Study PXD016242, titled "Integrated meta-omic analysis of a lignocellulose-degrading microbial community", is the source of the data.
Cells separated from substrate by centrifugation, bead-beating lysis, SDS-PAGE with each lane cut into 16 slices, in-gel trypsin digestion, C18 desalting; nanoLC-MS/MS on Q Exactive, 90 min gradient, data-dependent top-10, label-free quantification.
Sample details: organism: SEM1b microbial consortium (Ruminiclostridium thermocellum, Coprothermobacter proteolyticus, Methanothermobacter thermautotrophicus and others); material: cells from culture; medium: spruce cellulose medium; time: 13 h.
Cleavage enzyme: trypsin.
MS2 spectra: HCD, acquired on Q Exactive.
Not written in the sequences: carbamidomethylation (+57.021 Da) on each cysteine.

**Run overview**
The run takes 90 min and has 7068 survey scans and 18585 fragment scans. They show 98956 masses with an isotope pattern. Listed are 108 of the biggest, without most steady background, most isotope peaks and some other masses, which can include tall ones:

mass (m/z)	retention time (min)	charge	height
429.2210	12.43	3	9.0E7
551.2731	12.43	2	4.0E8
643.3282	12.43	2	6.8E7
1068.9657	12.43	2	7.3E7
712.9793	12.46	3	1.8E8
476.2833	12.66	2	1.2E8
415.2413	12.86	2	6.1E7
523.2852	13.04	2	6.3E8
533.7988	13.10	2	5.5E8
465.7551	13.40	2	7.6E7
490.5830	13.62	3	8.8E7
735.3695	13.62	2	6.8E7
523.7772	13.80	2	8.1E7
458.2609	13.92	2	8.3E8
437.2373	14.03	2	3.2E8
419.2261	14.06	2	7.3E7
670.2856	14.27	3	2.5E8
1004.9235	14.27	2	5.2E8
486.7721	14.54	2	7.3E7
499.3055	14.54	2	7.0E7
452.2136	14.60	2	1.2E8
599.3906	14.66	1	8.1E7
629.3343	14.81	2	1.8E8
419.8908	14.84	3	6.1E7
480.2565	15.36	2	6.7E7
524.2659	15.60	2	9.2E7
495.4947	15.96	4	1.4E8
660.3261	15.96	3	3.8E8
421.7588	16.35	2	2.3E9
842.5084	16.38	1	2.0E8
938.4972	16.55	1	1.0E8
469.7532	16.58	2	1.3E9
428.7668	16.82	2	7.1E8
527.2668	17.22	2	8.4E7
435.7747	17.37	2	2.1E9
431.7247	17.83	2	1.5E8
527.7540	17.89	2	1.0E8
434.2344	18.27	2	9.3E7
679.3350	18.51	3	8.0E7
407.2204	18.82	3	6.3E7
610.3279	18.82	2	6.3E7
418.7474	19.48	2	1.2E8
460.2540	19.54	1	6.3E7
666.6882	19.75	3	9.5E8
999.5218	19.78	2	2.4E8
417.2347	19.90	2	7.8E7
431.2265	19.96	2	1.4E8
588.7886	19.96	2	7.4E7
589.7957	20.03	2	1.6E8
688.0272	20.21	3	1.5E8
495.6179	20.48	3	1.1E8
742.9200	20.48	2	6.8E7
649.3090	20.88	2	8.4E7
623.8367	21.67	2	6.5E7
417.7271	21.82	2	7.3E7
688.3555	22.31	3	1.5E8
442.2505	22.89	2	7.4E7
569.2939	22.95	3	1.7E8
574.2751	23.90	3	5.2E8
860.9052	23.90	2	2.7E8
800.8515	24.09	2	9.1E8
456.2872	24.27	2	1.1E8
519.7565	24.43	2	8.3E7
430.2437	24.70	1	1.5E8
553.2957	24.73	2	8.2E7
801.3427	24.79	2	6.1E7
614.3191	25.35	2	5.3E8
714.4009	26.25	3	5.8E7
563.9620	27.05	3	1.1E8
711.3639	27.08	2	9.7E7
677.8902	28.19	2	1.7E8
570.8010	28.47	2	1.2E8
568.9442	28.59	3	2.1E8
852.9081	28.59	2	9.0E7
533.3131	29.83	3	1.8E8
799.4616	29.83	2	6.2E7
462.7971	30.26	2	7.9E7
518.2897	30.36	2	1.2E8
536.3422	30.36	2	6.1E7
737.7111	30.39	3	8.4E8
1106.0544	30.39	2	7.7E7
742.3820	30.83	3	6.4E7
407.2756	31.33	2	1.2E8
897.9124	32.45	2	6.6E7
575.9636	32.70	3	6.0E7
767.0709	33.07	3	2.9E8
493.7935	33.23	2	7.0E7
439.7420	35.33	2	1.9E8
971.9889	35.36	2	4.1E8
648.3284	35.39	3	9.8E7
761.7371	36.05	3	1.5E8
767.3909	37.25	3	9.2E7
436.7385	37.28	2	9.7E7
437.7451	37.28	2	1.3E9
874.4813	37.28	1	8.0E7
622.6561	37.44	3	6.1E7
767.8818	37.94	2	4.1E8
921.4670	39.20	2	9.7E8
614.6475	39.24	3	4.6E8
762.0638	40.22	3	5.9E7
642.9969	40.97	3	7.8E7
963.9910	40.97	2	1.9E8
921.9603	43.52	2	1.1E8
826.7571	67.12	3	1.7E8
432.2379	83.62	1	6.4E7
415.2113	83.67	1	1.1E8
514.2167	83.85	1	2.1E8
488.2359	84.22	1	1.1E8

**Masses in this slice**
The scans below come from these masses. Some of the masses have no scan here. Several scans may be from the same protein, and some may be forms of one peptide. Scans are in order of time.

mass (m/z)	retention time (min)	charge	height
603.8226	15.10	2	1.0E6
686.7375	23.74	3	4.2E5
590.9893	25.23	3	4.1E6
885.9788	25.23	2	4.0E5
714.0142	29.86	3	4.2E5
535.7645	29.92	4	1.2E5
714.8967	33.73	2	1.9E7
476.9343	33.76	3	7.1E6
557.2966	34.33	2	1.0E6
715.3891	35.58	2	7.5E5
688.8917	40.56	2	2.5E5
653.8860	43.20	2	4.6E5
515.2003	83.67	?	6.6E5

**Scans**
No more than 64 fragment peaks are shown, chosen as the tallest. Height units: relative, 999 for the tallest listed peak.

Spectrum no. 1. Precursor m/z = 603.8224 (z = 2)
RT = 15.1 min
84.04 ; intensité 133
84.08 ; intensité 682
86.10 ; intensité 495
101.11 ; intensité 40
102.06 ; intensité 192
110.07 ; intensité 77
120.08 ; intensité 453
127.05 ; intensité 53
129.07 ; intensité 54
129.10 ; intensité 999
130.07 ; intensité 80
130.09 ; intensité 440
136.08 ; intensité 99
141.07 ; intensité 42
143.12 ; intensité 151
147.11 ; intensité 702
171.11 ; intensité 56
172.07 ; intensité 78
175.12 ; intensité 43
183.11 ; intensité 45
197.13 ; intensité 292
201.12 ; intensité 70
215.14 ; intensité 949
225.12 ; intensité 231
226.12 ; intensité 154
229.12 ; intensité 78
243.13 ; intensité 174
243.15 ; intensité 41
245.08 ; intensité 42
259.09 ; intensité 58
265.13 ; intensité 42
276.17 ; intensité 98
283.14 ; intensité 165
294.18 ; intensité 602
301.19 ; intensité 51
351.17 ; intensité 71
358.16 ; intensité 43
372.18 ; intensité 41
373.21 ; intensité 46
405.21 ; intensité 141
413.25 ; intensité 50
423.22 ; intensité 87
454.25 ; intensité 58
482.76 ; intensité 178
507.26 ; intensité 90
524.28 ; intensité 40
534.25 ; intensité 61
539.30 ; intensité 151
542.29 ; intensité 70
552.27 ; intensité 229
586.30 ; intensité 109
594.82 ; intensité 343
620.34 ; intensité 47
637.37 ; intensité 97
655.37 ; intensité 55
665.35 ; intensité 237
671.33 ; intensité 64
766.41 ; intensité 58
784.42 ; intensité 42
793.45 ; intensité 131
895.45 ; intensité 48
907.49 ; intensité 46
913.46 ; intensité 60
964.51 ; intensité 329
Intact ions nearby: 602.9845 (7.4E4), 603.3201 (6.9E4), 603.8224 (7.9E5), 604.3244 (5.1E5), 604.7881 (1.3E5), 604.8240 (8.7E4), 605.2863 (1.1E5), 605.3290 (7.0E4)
Labelled peaks:
m/z 147.11: y1+
m/z 294.18: y2+
m/z 423.22: y3+
m/z 552.27: y4+
m/z 665.35: y5+
m/z 793.45: y6+
m/z 907.49: y7+
m/z 454.25: y7++
m/z 964.51: y8+
m/z 482.76: y8++
m/z 539.30: y9++
m/z 243.13: b2+
m/z 542.29: b5+
m/z 655.37: b6+
m/z 784.42: b7+
m/z 913.46: b8+
m/z 129.10: y1-H2O+
m/z 130.09: y1-NH3+
m/z 276.17: y2-H2O+
m/z 405.21: y3-H2O+
m/z 534.25: y4-H2O+
m/z 225.12: b2-H2O+
m/z 524.28: b5-H2O+
m/z 637.37: b6-H2O+
m/z 766.41: b7-H2O+
m/z 895.45: b8-H2O+
m/z 102.06: a1+
m/z 215.14: a2+
m/z 594.82: p-H2O++
m/z 143.12: internal LG-CO
m/z 171.11: internal LG
m/z 172.07: internal GN
m/z 243.15: internal NK
m/z 259.09: internal EE
m/z 372.18: internal IEE
m/z 413.25: internal LGNK
m/z 84.04: imm. E-H2O
m/z 84.08: imm. K-NH3
m/z 86.10: imm. L/I
m/z 101.11: imm. K
m/z 120.08: imm. F
Best hit: ELGNKIEEFK (99%)
From: Uncharacterized protein (Cthe_1514, A3DFL3, Acetivibrio thermocellus)

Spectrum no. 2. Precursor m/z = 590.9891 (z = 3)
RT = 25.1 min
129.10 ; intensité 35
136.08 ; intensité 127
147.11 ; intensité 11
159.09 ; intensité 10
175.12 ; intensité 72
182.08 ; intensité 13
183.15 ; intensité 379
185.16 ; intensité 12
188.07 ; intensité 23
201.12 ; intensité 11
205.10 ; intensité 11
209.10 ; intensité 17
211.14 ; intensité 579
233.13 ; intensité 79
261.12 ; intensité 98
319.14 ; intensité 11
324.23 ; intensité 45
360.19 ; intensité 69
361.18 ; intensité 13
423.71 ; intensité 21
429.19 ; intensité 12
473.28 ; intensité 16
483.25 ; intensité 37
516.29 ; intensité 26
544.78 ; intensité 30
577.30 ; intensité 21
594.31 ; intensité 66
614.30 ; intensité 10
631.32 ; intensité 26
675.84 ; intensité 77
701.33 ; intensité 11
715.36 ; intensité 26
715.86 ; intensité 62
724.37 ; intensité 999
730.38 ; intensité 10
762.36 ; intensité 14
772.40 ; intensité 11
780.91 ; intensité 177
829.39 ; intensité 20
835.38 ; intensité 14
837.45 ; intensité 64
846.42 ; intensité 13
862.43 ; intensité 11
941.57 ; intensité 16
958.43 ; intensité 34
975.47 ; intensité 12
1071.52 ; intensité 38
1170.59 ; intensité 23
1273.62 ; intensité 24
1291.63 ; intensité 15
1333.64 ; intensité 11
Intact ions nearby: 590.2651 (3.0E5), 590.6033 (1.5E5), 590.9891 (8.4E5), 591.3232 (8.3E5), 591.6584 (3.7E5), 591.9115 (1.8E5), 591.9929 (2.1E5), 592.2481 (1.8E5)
Labelled peaks:
m/z 175.12: y1+
m/z 361.18: y3+
m/z 846.42: y7+
m/z 423.71: y7++
m/z 975.47: y8+
m/z 544.78: y9++
m/z 594.31: y10++
m/z 675.84: y11++
m/z 724.37: y12++
m/z 483.25: y12+++
m/z 780.91: y13++
m/z 837.45: y14++
m/z 211.14: b2+
m/z 324.23: b3+
m/z 614.30: y5-NH3+
m/z 701.33: y6-NH3+
m/z 829.39: y7-NH3+
m/z 958.43: y8-NH3+
m/z 1071.52: y9-NH3+
m/z 1170.59: y10-NH3+
m/z 1333.64: y11-NH3+
m/z 715.36: y12-H2O++
m/z 715.86: y12-NH3++
m/z 772.40: y13-NH3++
m/z 183.15: a2+
m/z 233.13: internal PY-CO
m/z 261.12: internal PY
m/z 360.19: internal PYV
m/z 473.28: internal IPYV
m/z 136.08: imm. Y
Best hit: PLIPYVIEQSNRGER (99%)
From: ATP-dependent Clp protease proteolytic subunit (clpP, L7VV32, Thermoclostridium stercorarium)

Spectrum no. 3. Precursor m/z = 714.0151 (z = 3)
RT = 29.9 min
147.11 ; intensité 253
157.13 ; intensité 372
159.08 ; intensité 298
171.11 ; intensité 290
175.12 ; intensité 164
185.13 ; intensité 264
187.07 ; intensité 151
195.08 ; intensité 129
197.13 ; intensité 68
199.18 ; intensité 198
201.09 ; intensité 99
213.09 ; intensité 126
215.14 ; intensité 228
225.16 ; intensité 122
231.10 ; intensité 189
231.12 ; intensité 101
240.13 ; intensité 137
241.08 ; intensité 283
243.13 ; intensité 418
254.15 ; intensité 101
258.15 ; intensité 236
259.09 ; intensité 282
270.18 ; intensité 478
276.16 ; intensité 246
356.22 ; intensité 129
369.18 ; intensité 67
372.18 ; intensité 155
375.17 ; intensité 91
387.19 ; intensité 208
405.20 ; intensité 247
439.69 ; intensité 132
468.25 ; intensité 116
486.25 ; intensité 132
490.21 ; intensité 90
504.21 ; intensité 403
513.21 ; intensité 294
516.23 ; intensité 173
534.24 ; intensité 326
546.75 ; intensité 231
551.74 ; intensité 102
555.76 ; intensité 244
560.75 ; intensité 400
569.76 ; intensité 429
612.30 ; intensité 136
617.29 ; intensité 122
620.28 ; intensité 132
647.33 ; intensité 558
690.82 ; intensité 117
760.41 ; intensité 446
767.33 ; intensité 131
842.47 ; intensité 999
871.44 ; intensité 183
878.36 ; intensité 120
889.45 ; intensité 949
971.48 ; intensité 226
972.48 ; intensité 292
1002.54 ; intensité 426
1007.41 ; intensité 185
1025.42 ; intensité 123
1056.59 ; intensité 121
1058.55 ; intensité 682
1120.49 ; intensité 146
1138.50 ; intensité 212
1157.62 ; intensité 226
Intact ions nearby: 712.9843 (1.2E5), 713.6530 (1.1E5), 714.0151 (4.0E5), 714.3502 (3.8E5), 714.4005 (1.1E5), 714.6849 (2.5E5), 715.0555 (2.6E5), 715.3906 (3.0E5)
Labelled peaks:
m/z 147.11: y1+
m/z 276.16: y2+
m/z 405.20: y3+
m/z 534.24: y4+
m/z 647.33: y5+
m/z 760.41: y6+
m/z 889.45: y7+
m/z 1002.54: y8+
m/z 259.09: b2+
m/z 767.33: b6+
m/z 1025.42: b8+
m/z 513.21: b8++
m/z 1138.50: b9+
m/z 569.76: b9++
m/z 690.82: b11++
m/z 258.15: y2-H2O+
m/z 387.19: y3-H2O+
m/z 516.23: y4-H2O+
m/z 871.44: y7-H2O+
m/z 241.08: b2-H2O+
m/z 620.28: b5-H2O+
m/z 375.17: b6-H2O++
m/z 878.36: b7-H2O+
m/z 439.69: b7-H2O++
m/z 1007.41: b8-H2O+
m/z 504.21: b8-H2O++
m/z 1120.49: b9-H2O+
m/z 560.75: b9-H2O++
m/z 617.29: b10-H2O++
m/z 231.10: a2+
m/z 215.14: internal EL-CO
m/z 243.13: internal EL
m/z 356.22: internal ELI
m/z 372.18: internal EEL
Best hit: EENKHEEELIEIIEEEK (99%)
From: Uncharacterized protein (Cthe_1514, A3DFL3, Acetivibrio thermocellus)

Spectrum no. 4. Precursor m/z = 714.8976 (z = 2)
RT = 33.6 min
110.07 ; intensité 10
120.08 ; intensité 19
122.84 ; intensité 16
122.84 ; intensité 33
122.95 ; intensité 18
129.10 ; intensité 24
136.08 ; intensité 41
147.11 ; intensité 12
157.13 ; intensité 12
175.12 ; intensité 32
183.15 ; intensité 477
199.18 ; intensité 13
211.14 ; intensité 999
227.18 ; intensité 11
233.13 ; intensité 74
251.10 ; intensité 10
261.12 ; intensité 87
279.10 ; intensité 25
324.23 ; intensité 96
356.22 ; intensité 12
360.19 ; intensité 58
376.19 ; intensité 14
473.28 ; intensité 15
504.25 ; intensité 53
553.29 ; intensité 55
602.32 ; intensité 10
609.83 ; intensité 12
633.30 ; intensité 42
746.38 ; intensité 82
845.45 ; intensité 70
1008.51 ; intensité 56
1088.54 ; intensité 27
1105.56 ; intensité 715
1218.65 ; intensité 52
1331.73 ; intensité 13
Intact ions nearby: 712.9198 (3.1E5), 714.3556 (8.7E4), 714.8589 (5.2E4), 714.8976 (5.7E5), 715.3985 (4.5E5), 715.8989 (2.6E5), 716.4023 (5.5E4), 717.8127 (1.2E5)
Against scan 2, this peptide measures about 342.16 Da lighter. Recurring here: that scan's b2+, b3+ and y1+. Moved by the same mass, divided by the ion's charge: scan 2's y7+ to 504.25 (y4+ here), y8+ to 633.30 (y5+ here), y12++ to 553.29 (y9++ here), y13++ to 609.83 (y10++ here).
Labelled peaks:
m/z 175.12: y1+
m/z 376.19: y3+
m/z 504.25: y4+
m/z 633.30: y5+
m/z 746.38: y6+
m/z 845.45: y7+
m/z 1008.51: y8+
m/z 1105.56: y9+
m/z 553.29: y9++
m/z 1218.65: y10+
m/z 609.83: y10++
m/z 1331.73: y11+
m/z 211.14: b2+
m/z 324.23: b3+
m/z 1088.54: y9-NH3+
m/z 183.15: a2+
m/z 199.18: internal LI-CO
m/z 227.18: internal LI
m/z 233.13: internal PY-CO
m/z 261.12: internal PY
m/z 360.19: internal PYV
m/z 473.28: internal IPYV
m/z 602.32: internal PYVIE
m/z 136.08: imm. Y
Best hit: PLIPYVIEQSNR (99%)
From: ATP-dependent Clp protease proteolytic subunit (clpP, L7VV32, Thermoclostridium stercorarium)

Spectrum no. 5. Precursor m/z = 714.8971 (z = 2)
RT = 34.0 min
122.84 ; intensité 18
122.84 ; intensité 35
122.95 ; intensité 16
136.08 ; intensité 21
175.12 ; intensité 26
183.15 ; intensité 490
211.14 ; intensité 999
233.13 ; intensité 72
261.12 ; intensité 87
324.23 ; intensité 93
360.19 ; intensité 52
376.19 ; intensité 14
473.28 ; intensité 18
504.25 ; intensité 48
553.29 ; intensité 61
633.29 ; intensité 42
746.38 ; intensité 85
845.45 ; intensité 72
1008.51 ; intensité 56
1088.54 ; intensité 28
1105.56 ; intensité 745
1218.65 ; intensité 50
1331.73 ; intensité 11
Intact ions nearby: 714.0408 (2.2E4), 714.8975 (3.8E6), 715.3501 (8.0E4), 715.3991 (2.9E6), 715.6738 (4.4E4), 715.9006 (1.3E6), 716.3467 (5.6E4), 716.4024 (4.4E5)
Same precursor as scan 4 and at about the same time. Recurring here: scan 4's y5+, y6+, y7+, y8+, y9+, y9++, y10+ and y11+.
Labelled peaks:
m/z 175.12: y1+
m/z 376.19: y3+
m/z 504.25: y4+
m/z 633.29: y5+
m/z 746.38: y6+
m/z 845.45: y7+
m/z 1008.51: y8+
m/z 1105.56: y9+
m/z 553.29: y9++
m/z 1218.65: y10+
m/z 1331.73: y11+
m/z 211.14: b2+
m/z 324.23: b3+
m/z 1088.54: y9-NH3+
m/z 183.15: a2+
m/z 233.13: internal PY-CO
m/z 261.12: internal PY
m/z 360.19: internal PYV
m/z 473.28: internal IPYV
m/z 136.08: imm. Y
Best hit: PLIPYVIEQSNR (99%)
From: ATP-dependent Clp protease proteolytic subunit (clpP, L7VV32, Thermoclostridium stercorarium)

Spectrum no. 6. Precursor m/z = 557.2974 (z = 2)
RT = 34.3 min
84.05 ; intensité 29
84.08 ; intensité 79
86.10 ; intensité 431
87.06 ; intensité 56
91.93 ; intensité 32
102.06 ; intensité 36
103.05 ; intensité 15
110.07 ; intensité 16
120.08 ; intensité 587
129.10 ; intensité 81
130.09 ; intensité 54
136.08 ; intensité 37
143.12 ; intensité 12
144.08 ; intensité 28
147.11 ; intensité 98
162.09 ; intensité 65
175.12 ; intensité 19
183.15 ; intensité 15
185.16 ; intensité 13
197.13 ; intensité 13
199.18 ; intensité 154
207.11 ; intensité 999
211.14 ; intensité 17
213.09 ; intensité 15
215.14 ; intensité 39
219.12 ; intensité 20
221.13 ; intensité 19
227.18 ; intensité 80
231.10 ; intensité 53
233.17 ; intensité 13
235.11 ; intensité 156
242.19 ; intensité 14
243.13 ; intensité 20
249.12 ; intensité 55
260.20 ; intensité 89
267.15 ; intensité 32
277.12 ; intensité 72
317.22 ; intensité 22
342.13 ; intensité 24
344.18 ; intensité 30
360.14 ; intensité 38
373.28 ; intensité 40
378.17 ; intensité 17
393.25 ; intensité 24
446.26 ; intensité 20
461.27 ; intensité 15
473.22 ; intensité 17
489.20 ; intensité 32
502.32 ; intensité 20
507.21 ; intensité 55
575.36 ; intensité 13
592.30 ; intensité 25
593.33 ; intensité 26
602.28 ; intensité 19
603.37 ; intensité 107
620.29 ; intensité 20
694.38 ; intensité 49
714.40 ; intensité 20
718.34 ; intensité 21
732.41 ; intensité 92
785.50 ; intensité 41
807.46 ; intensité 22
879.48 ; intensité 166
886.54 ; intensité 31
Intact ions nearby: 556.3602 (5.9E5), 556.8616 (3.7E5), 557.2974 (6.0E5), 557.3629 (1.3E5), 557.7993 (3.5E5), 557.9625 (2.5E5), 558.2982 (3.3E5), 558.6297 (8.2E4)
Labelled peaks:
m/z 147.11: y1+
m/z 260.20: y2+
m/z 373.28: y3+
m/z 502.32: y4+
m/z 603.37: y5+
m/z 732.41: y6+
m/z 879.48: y7+
m/z 235.11: b2+
m/z 129.10: y1-H2O+
m/z 130.09: y1-NH3+
m/z 242.19: y2-H2O+
m/z 714.40: y6-H2O+
m/z 207.11: a2+
m/z 199.18: internal IL-CO
m/z 213.09: internal ET-H2O
m/z 215.14: internal EI-CO
m/z 227.18: internal IL
m/z 231.10: internal ET
m/z 243.13: internal EI
m/z 249.12: internal FE-CO
m/z 277.12: internal FE
m/z 342.13: internal ETE-H2O
m/z 344.18: internal TEI
m/z 360.14: internal ETE
m/z 378.17: internal FET
m/z 473.22: internal ETEI
m/z 507.21: internal FETE
m/z 84.05: imm. E-H2O
m/z 84.08: imm. K-NH3
m/z 86.10: imm. L/I
m/z 102.06: imm. E
m/z 120.08: imm. F
Best hit: SFFETEILK (99%)
From: (2Fe-2S) ferredoxin domain-containing protein (Cthe_0425, A3DCI4, Acetivibrio thermocellus)

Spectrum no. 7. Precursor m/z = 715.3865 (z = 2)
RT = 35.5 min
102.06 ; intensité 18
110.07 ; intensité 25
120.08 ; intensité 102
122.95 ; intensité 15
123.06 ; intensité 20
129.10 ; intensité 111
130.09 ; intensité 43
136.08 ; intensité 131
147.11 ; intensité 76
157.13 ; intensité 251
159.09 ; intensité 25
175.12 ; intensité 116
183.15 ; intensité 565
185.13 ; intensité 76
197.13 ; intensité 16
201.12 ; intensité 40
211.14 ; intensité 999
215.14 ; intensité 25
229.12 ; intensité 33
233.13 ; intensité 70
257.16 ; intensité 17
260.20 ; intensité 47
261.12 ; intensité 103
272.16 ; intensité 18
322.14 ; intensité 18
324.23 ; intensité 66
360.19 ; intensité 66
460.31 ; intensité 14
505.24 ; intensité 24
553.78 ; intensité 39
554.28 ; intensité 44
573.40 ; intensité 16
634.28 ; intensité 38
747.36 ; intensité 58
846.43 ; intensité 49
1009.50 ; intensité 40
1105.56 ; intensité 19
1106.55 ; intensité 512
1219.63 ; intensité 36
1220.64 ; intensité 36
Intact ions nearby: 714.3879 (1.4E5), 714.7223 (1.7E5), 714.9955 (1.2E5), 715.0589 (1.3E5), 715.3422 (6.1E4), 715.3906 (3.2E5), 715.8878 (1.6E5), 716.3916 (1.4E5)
Relative to scan 4, the neutral mass is about 0.98 Da heavier. Shared peaks include that scan's b2+, b3+ and y1+. Shifted by that mass: scan 4's y4+ to 505.24, y5+ to 634.28, y6+ to 747.36, y7+ to 846.43, y8+ to 1009.50.
Labelled peaks:
m/z 175.12: y1+
m/z 505.24: y4+
m/z 634.28: y5+
m/z 747.36: y6+
m/z 846.43: y7+
m/z 1009.50: y8+
m/z 1106.55: y9+
m/z 553.78: y9++
m/z 1219.63: y10+
m/z 211.14: b2+
m/z 324.23: b3+
m/z 183.15: a2+
m/z 233.13: internal PY-CO
m/z 261.12: internal PY
m/z 360.19: internal PYV
m/z 102.06: imm. E
m/z 136.08: imm. Y
m/z 554.28: y9++ isotope
m/z 1220.64: y10+ isotope
Best hit: PLIPYVIEQ(deam)SNR (50%); or PLIPYVIEQSN(deam)R (45%)
These differ only in where the modification sits.
From: ATP-dependent Clp protease proteolytic subunit (clpP, L7VV32, Thermoclostridium stercorarium)

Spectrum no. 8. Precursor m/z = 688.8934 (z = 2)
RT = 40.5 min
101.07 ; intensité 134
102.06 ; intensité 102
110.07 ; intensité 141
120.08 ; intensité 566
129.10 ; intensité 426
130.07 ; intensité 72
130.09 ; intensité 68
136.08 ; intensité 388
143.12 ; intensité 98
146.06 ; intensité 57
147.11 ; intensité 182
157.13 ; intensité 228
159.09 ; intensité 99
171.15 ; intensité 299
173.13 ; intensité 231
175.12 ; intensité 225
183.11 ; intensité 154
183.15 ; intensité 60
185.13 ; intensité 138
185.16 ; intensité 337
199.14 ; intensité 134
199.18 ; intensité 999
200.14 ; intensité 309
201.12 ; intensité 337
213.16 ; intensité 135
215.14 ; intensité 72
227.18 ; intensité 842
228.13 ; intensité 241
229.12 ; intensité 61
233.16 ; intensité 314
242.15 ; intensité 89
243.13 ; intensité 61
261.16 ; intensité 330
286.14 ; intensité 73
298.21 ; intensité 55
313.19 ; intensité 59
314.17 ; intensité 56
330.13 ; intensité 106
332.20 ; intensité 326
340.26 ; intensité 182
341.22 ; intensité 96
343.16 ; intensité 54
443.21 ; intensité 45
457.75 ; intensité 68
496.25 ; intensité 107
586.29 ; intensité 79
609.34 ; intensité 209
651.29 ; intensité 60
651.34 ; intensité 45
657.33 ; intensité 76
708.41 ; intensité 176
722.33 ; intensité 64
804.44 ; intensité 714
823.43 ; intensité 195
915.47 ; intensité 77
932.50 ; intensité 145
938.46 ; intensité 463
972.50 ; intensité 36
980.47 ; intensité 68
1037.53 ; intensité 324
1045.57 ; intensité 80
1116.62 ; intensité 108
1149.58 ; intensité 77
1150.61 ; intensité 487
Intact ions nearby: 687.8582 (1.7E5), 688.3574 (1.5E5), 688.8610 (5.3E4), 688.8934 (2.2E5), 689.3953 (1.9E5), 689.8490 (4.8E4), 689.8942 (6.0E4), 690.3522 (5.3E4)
Labelled peaks:
m/z 175.12: y1+
m/z 804.44: y7+
m/z 932.50: y8+
m/z 1045.57: y9+
m/z 1116.62: y10+
m/z 261.16: b2+
m/z 332.20: b3+
m/z 915.47: y8-NH3+
m/z 457.75: y8-H2O++
m/z 233.16: a2+
m/z 298.21: internal LAL
m/z 313.19: internal ALQ
m/z 101.07: imm. Q
m/z 120.08: imm. F
Best hit: FLALQPGQIFSR (70%)
From: Stage 0 sporulation protein A homolog (Cthe_2333, A3DHV6, Acetivibrio thermocellus), if the peptide is right

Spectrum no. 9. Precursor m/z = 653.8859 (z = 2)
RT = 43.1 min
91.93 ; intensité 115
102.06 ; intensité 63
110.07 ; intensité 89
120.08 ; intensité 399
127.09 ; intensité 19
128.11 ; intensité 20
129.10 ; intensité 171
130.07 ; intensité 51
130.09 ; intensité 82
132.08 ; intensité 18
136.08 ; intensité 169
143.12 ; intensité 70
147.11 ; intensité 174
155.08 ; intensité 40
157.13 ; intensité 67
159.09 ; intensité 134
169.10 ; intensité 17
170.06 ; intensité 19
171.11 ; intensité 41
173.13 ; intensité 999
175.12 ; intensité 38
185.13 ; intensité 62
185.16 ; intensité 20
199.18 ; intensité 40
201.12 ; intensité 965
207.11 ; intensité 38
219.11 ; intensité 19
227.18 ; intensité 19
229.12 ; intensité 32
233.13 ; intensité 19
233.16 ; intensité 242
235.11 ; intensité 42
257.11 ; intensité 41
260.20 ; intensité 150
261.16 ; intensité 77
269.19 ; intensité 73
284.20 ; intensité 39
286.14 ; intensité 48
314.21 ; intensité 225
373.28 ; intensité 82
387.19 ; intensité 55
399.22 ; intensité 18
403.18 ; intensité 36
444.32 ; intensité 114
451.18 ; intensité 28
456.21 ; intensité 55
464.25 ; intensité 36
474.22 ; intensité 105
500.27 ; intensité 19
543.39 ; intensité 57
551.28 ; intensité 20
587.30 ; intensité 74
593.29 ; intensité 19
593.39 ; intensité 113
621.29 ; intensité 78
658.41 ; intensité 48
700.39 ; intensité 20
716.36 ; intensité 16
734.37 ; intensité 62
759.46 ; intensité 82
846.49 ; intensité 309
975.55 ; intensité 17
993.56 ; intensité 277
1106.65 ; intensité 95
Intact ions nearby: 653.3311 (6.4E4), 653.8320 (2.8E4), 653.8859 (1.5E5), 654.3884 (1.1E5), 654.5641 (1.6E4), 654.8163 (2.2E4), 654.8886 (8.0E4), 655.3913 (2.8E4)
Labelled peaks:
m/z 147.11: y1+
m/z 260.20: y2+
m/z 373.28: y3+
m/z 444.32: y4+
m/z 543.39: y5+
m/z 658.41: y6+
m/z 759.46: y7+
m/z 846.49: y8+
m/z 993.56: y9+
m/z 1106.65: y10+
m/z 201.12: b2+
m/z 314.21: b3+
m/z 129.10: y1-H2O+
m/z 130.09: y1-NH3+
m/z 975.55: y9-H2O+
m/z 173.13: a2+
m/z 143.12: internal VA-CO
m/z 157.13: internal AI-CO
m/z 171.11: internal VA
m/z 185.13: internal AI
m/z 199.18: internal LL-CO
m/z 207.11: internal FS-CO
m/z 227.18: internal LL
m/z 233.16: internal LF-CO
m/z 235.11: internal FS
m/z 261.16: internal LF
m/z 284.20: internal VAI
m/z 286.14: internal DVA
m/z 387.19: internal TDVA
m/z 399.22: internal DVAI
m/z 403.18: internal STDV
m/z 451.18: internal FSTD
m/z 120.08: imm. F
Best hit: SLLFSTDVAIIK (99%)
From: Hydrolase (SAMN05660923_01398, A0A1H2XBK8, Tepidimicrobium xylanilyticum)

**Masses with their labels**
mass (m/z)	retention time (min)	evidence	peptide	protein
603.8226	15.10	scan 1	ELGNKIEEFK	Uncharacterized protein (A3DFL3)
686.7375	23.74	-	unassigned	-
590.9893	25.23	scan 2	PLIPYVIEQSNRGER	clpP
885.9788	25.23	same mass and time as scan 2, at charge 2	PLIPYVIEQSNRGER	clpP
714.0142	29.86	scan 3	EENKHEEELIEIIEEEK	Uncharacterized protein (A3DFL3)
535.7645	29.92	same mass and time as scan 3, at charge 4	EENKHEEELIEIIEEEK	Uncharacterized protein (A3DFL3)
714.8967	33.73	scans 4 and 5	PLIPYVIEQSNR	clpP
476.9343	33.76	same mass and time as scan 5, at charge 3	PLIPYVIEQSNR	clpP
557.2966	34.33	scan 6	SFFETEILK	(2Fe-2S) ferredoxin domain-containing protein (A3DCI4)
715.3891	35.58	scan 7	PLIPYVIEQ(deam)SNR (site uncertain)	clpP
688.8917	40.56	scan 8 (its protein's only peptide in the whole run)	FLALQPGQIFSR (uncertain)	Stage 0 sporulation protein A homolog (A3DHV6), if the peptide is right (rests on one peptide)
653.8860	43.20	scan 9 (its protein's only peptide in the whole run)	SLLFSTDVAIIK	Hydrolase (A0A1H2XBK8) (rests on one peptide)
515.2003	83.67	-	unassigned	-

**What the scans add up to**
- Scans 1 and 3: 2 peptides of Uncharacterized protein (Cthe_1514, A3DFL3, Acetivibrio thermocellus). These scans cover residues 104-113 and 118-134 of its 292 residues.
- Scans 2, 4, 5 and 7: 2 peptides of ATP-dependent Clp protease proteolytic subunit (clpP, L7VV32, Thermoclostridium stercorarium). These scans cover residues 2-16 of its 193 residues.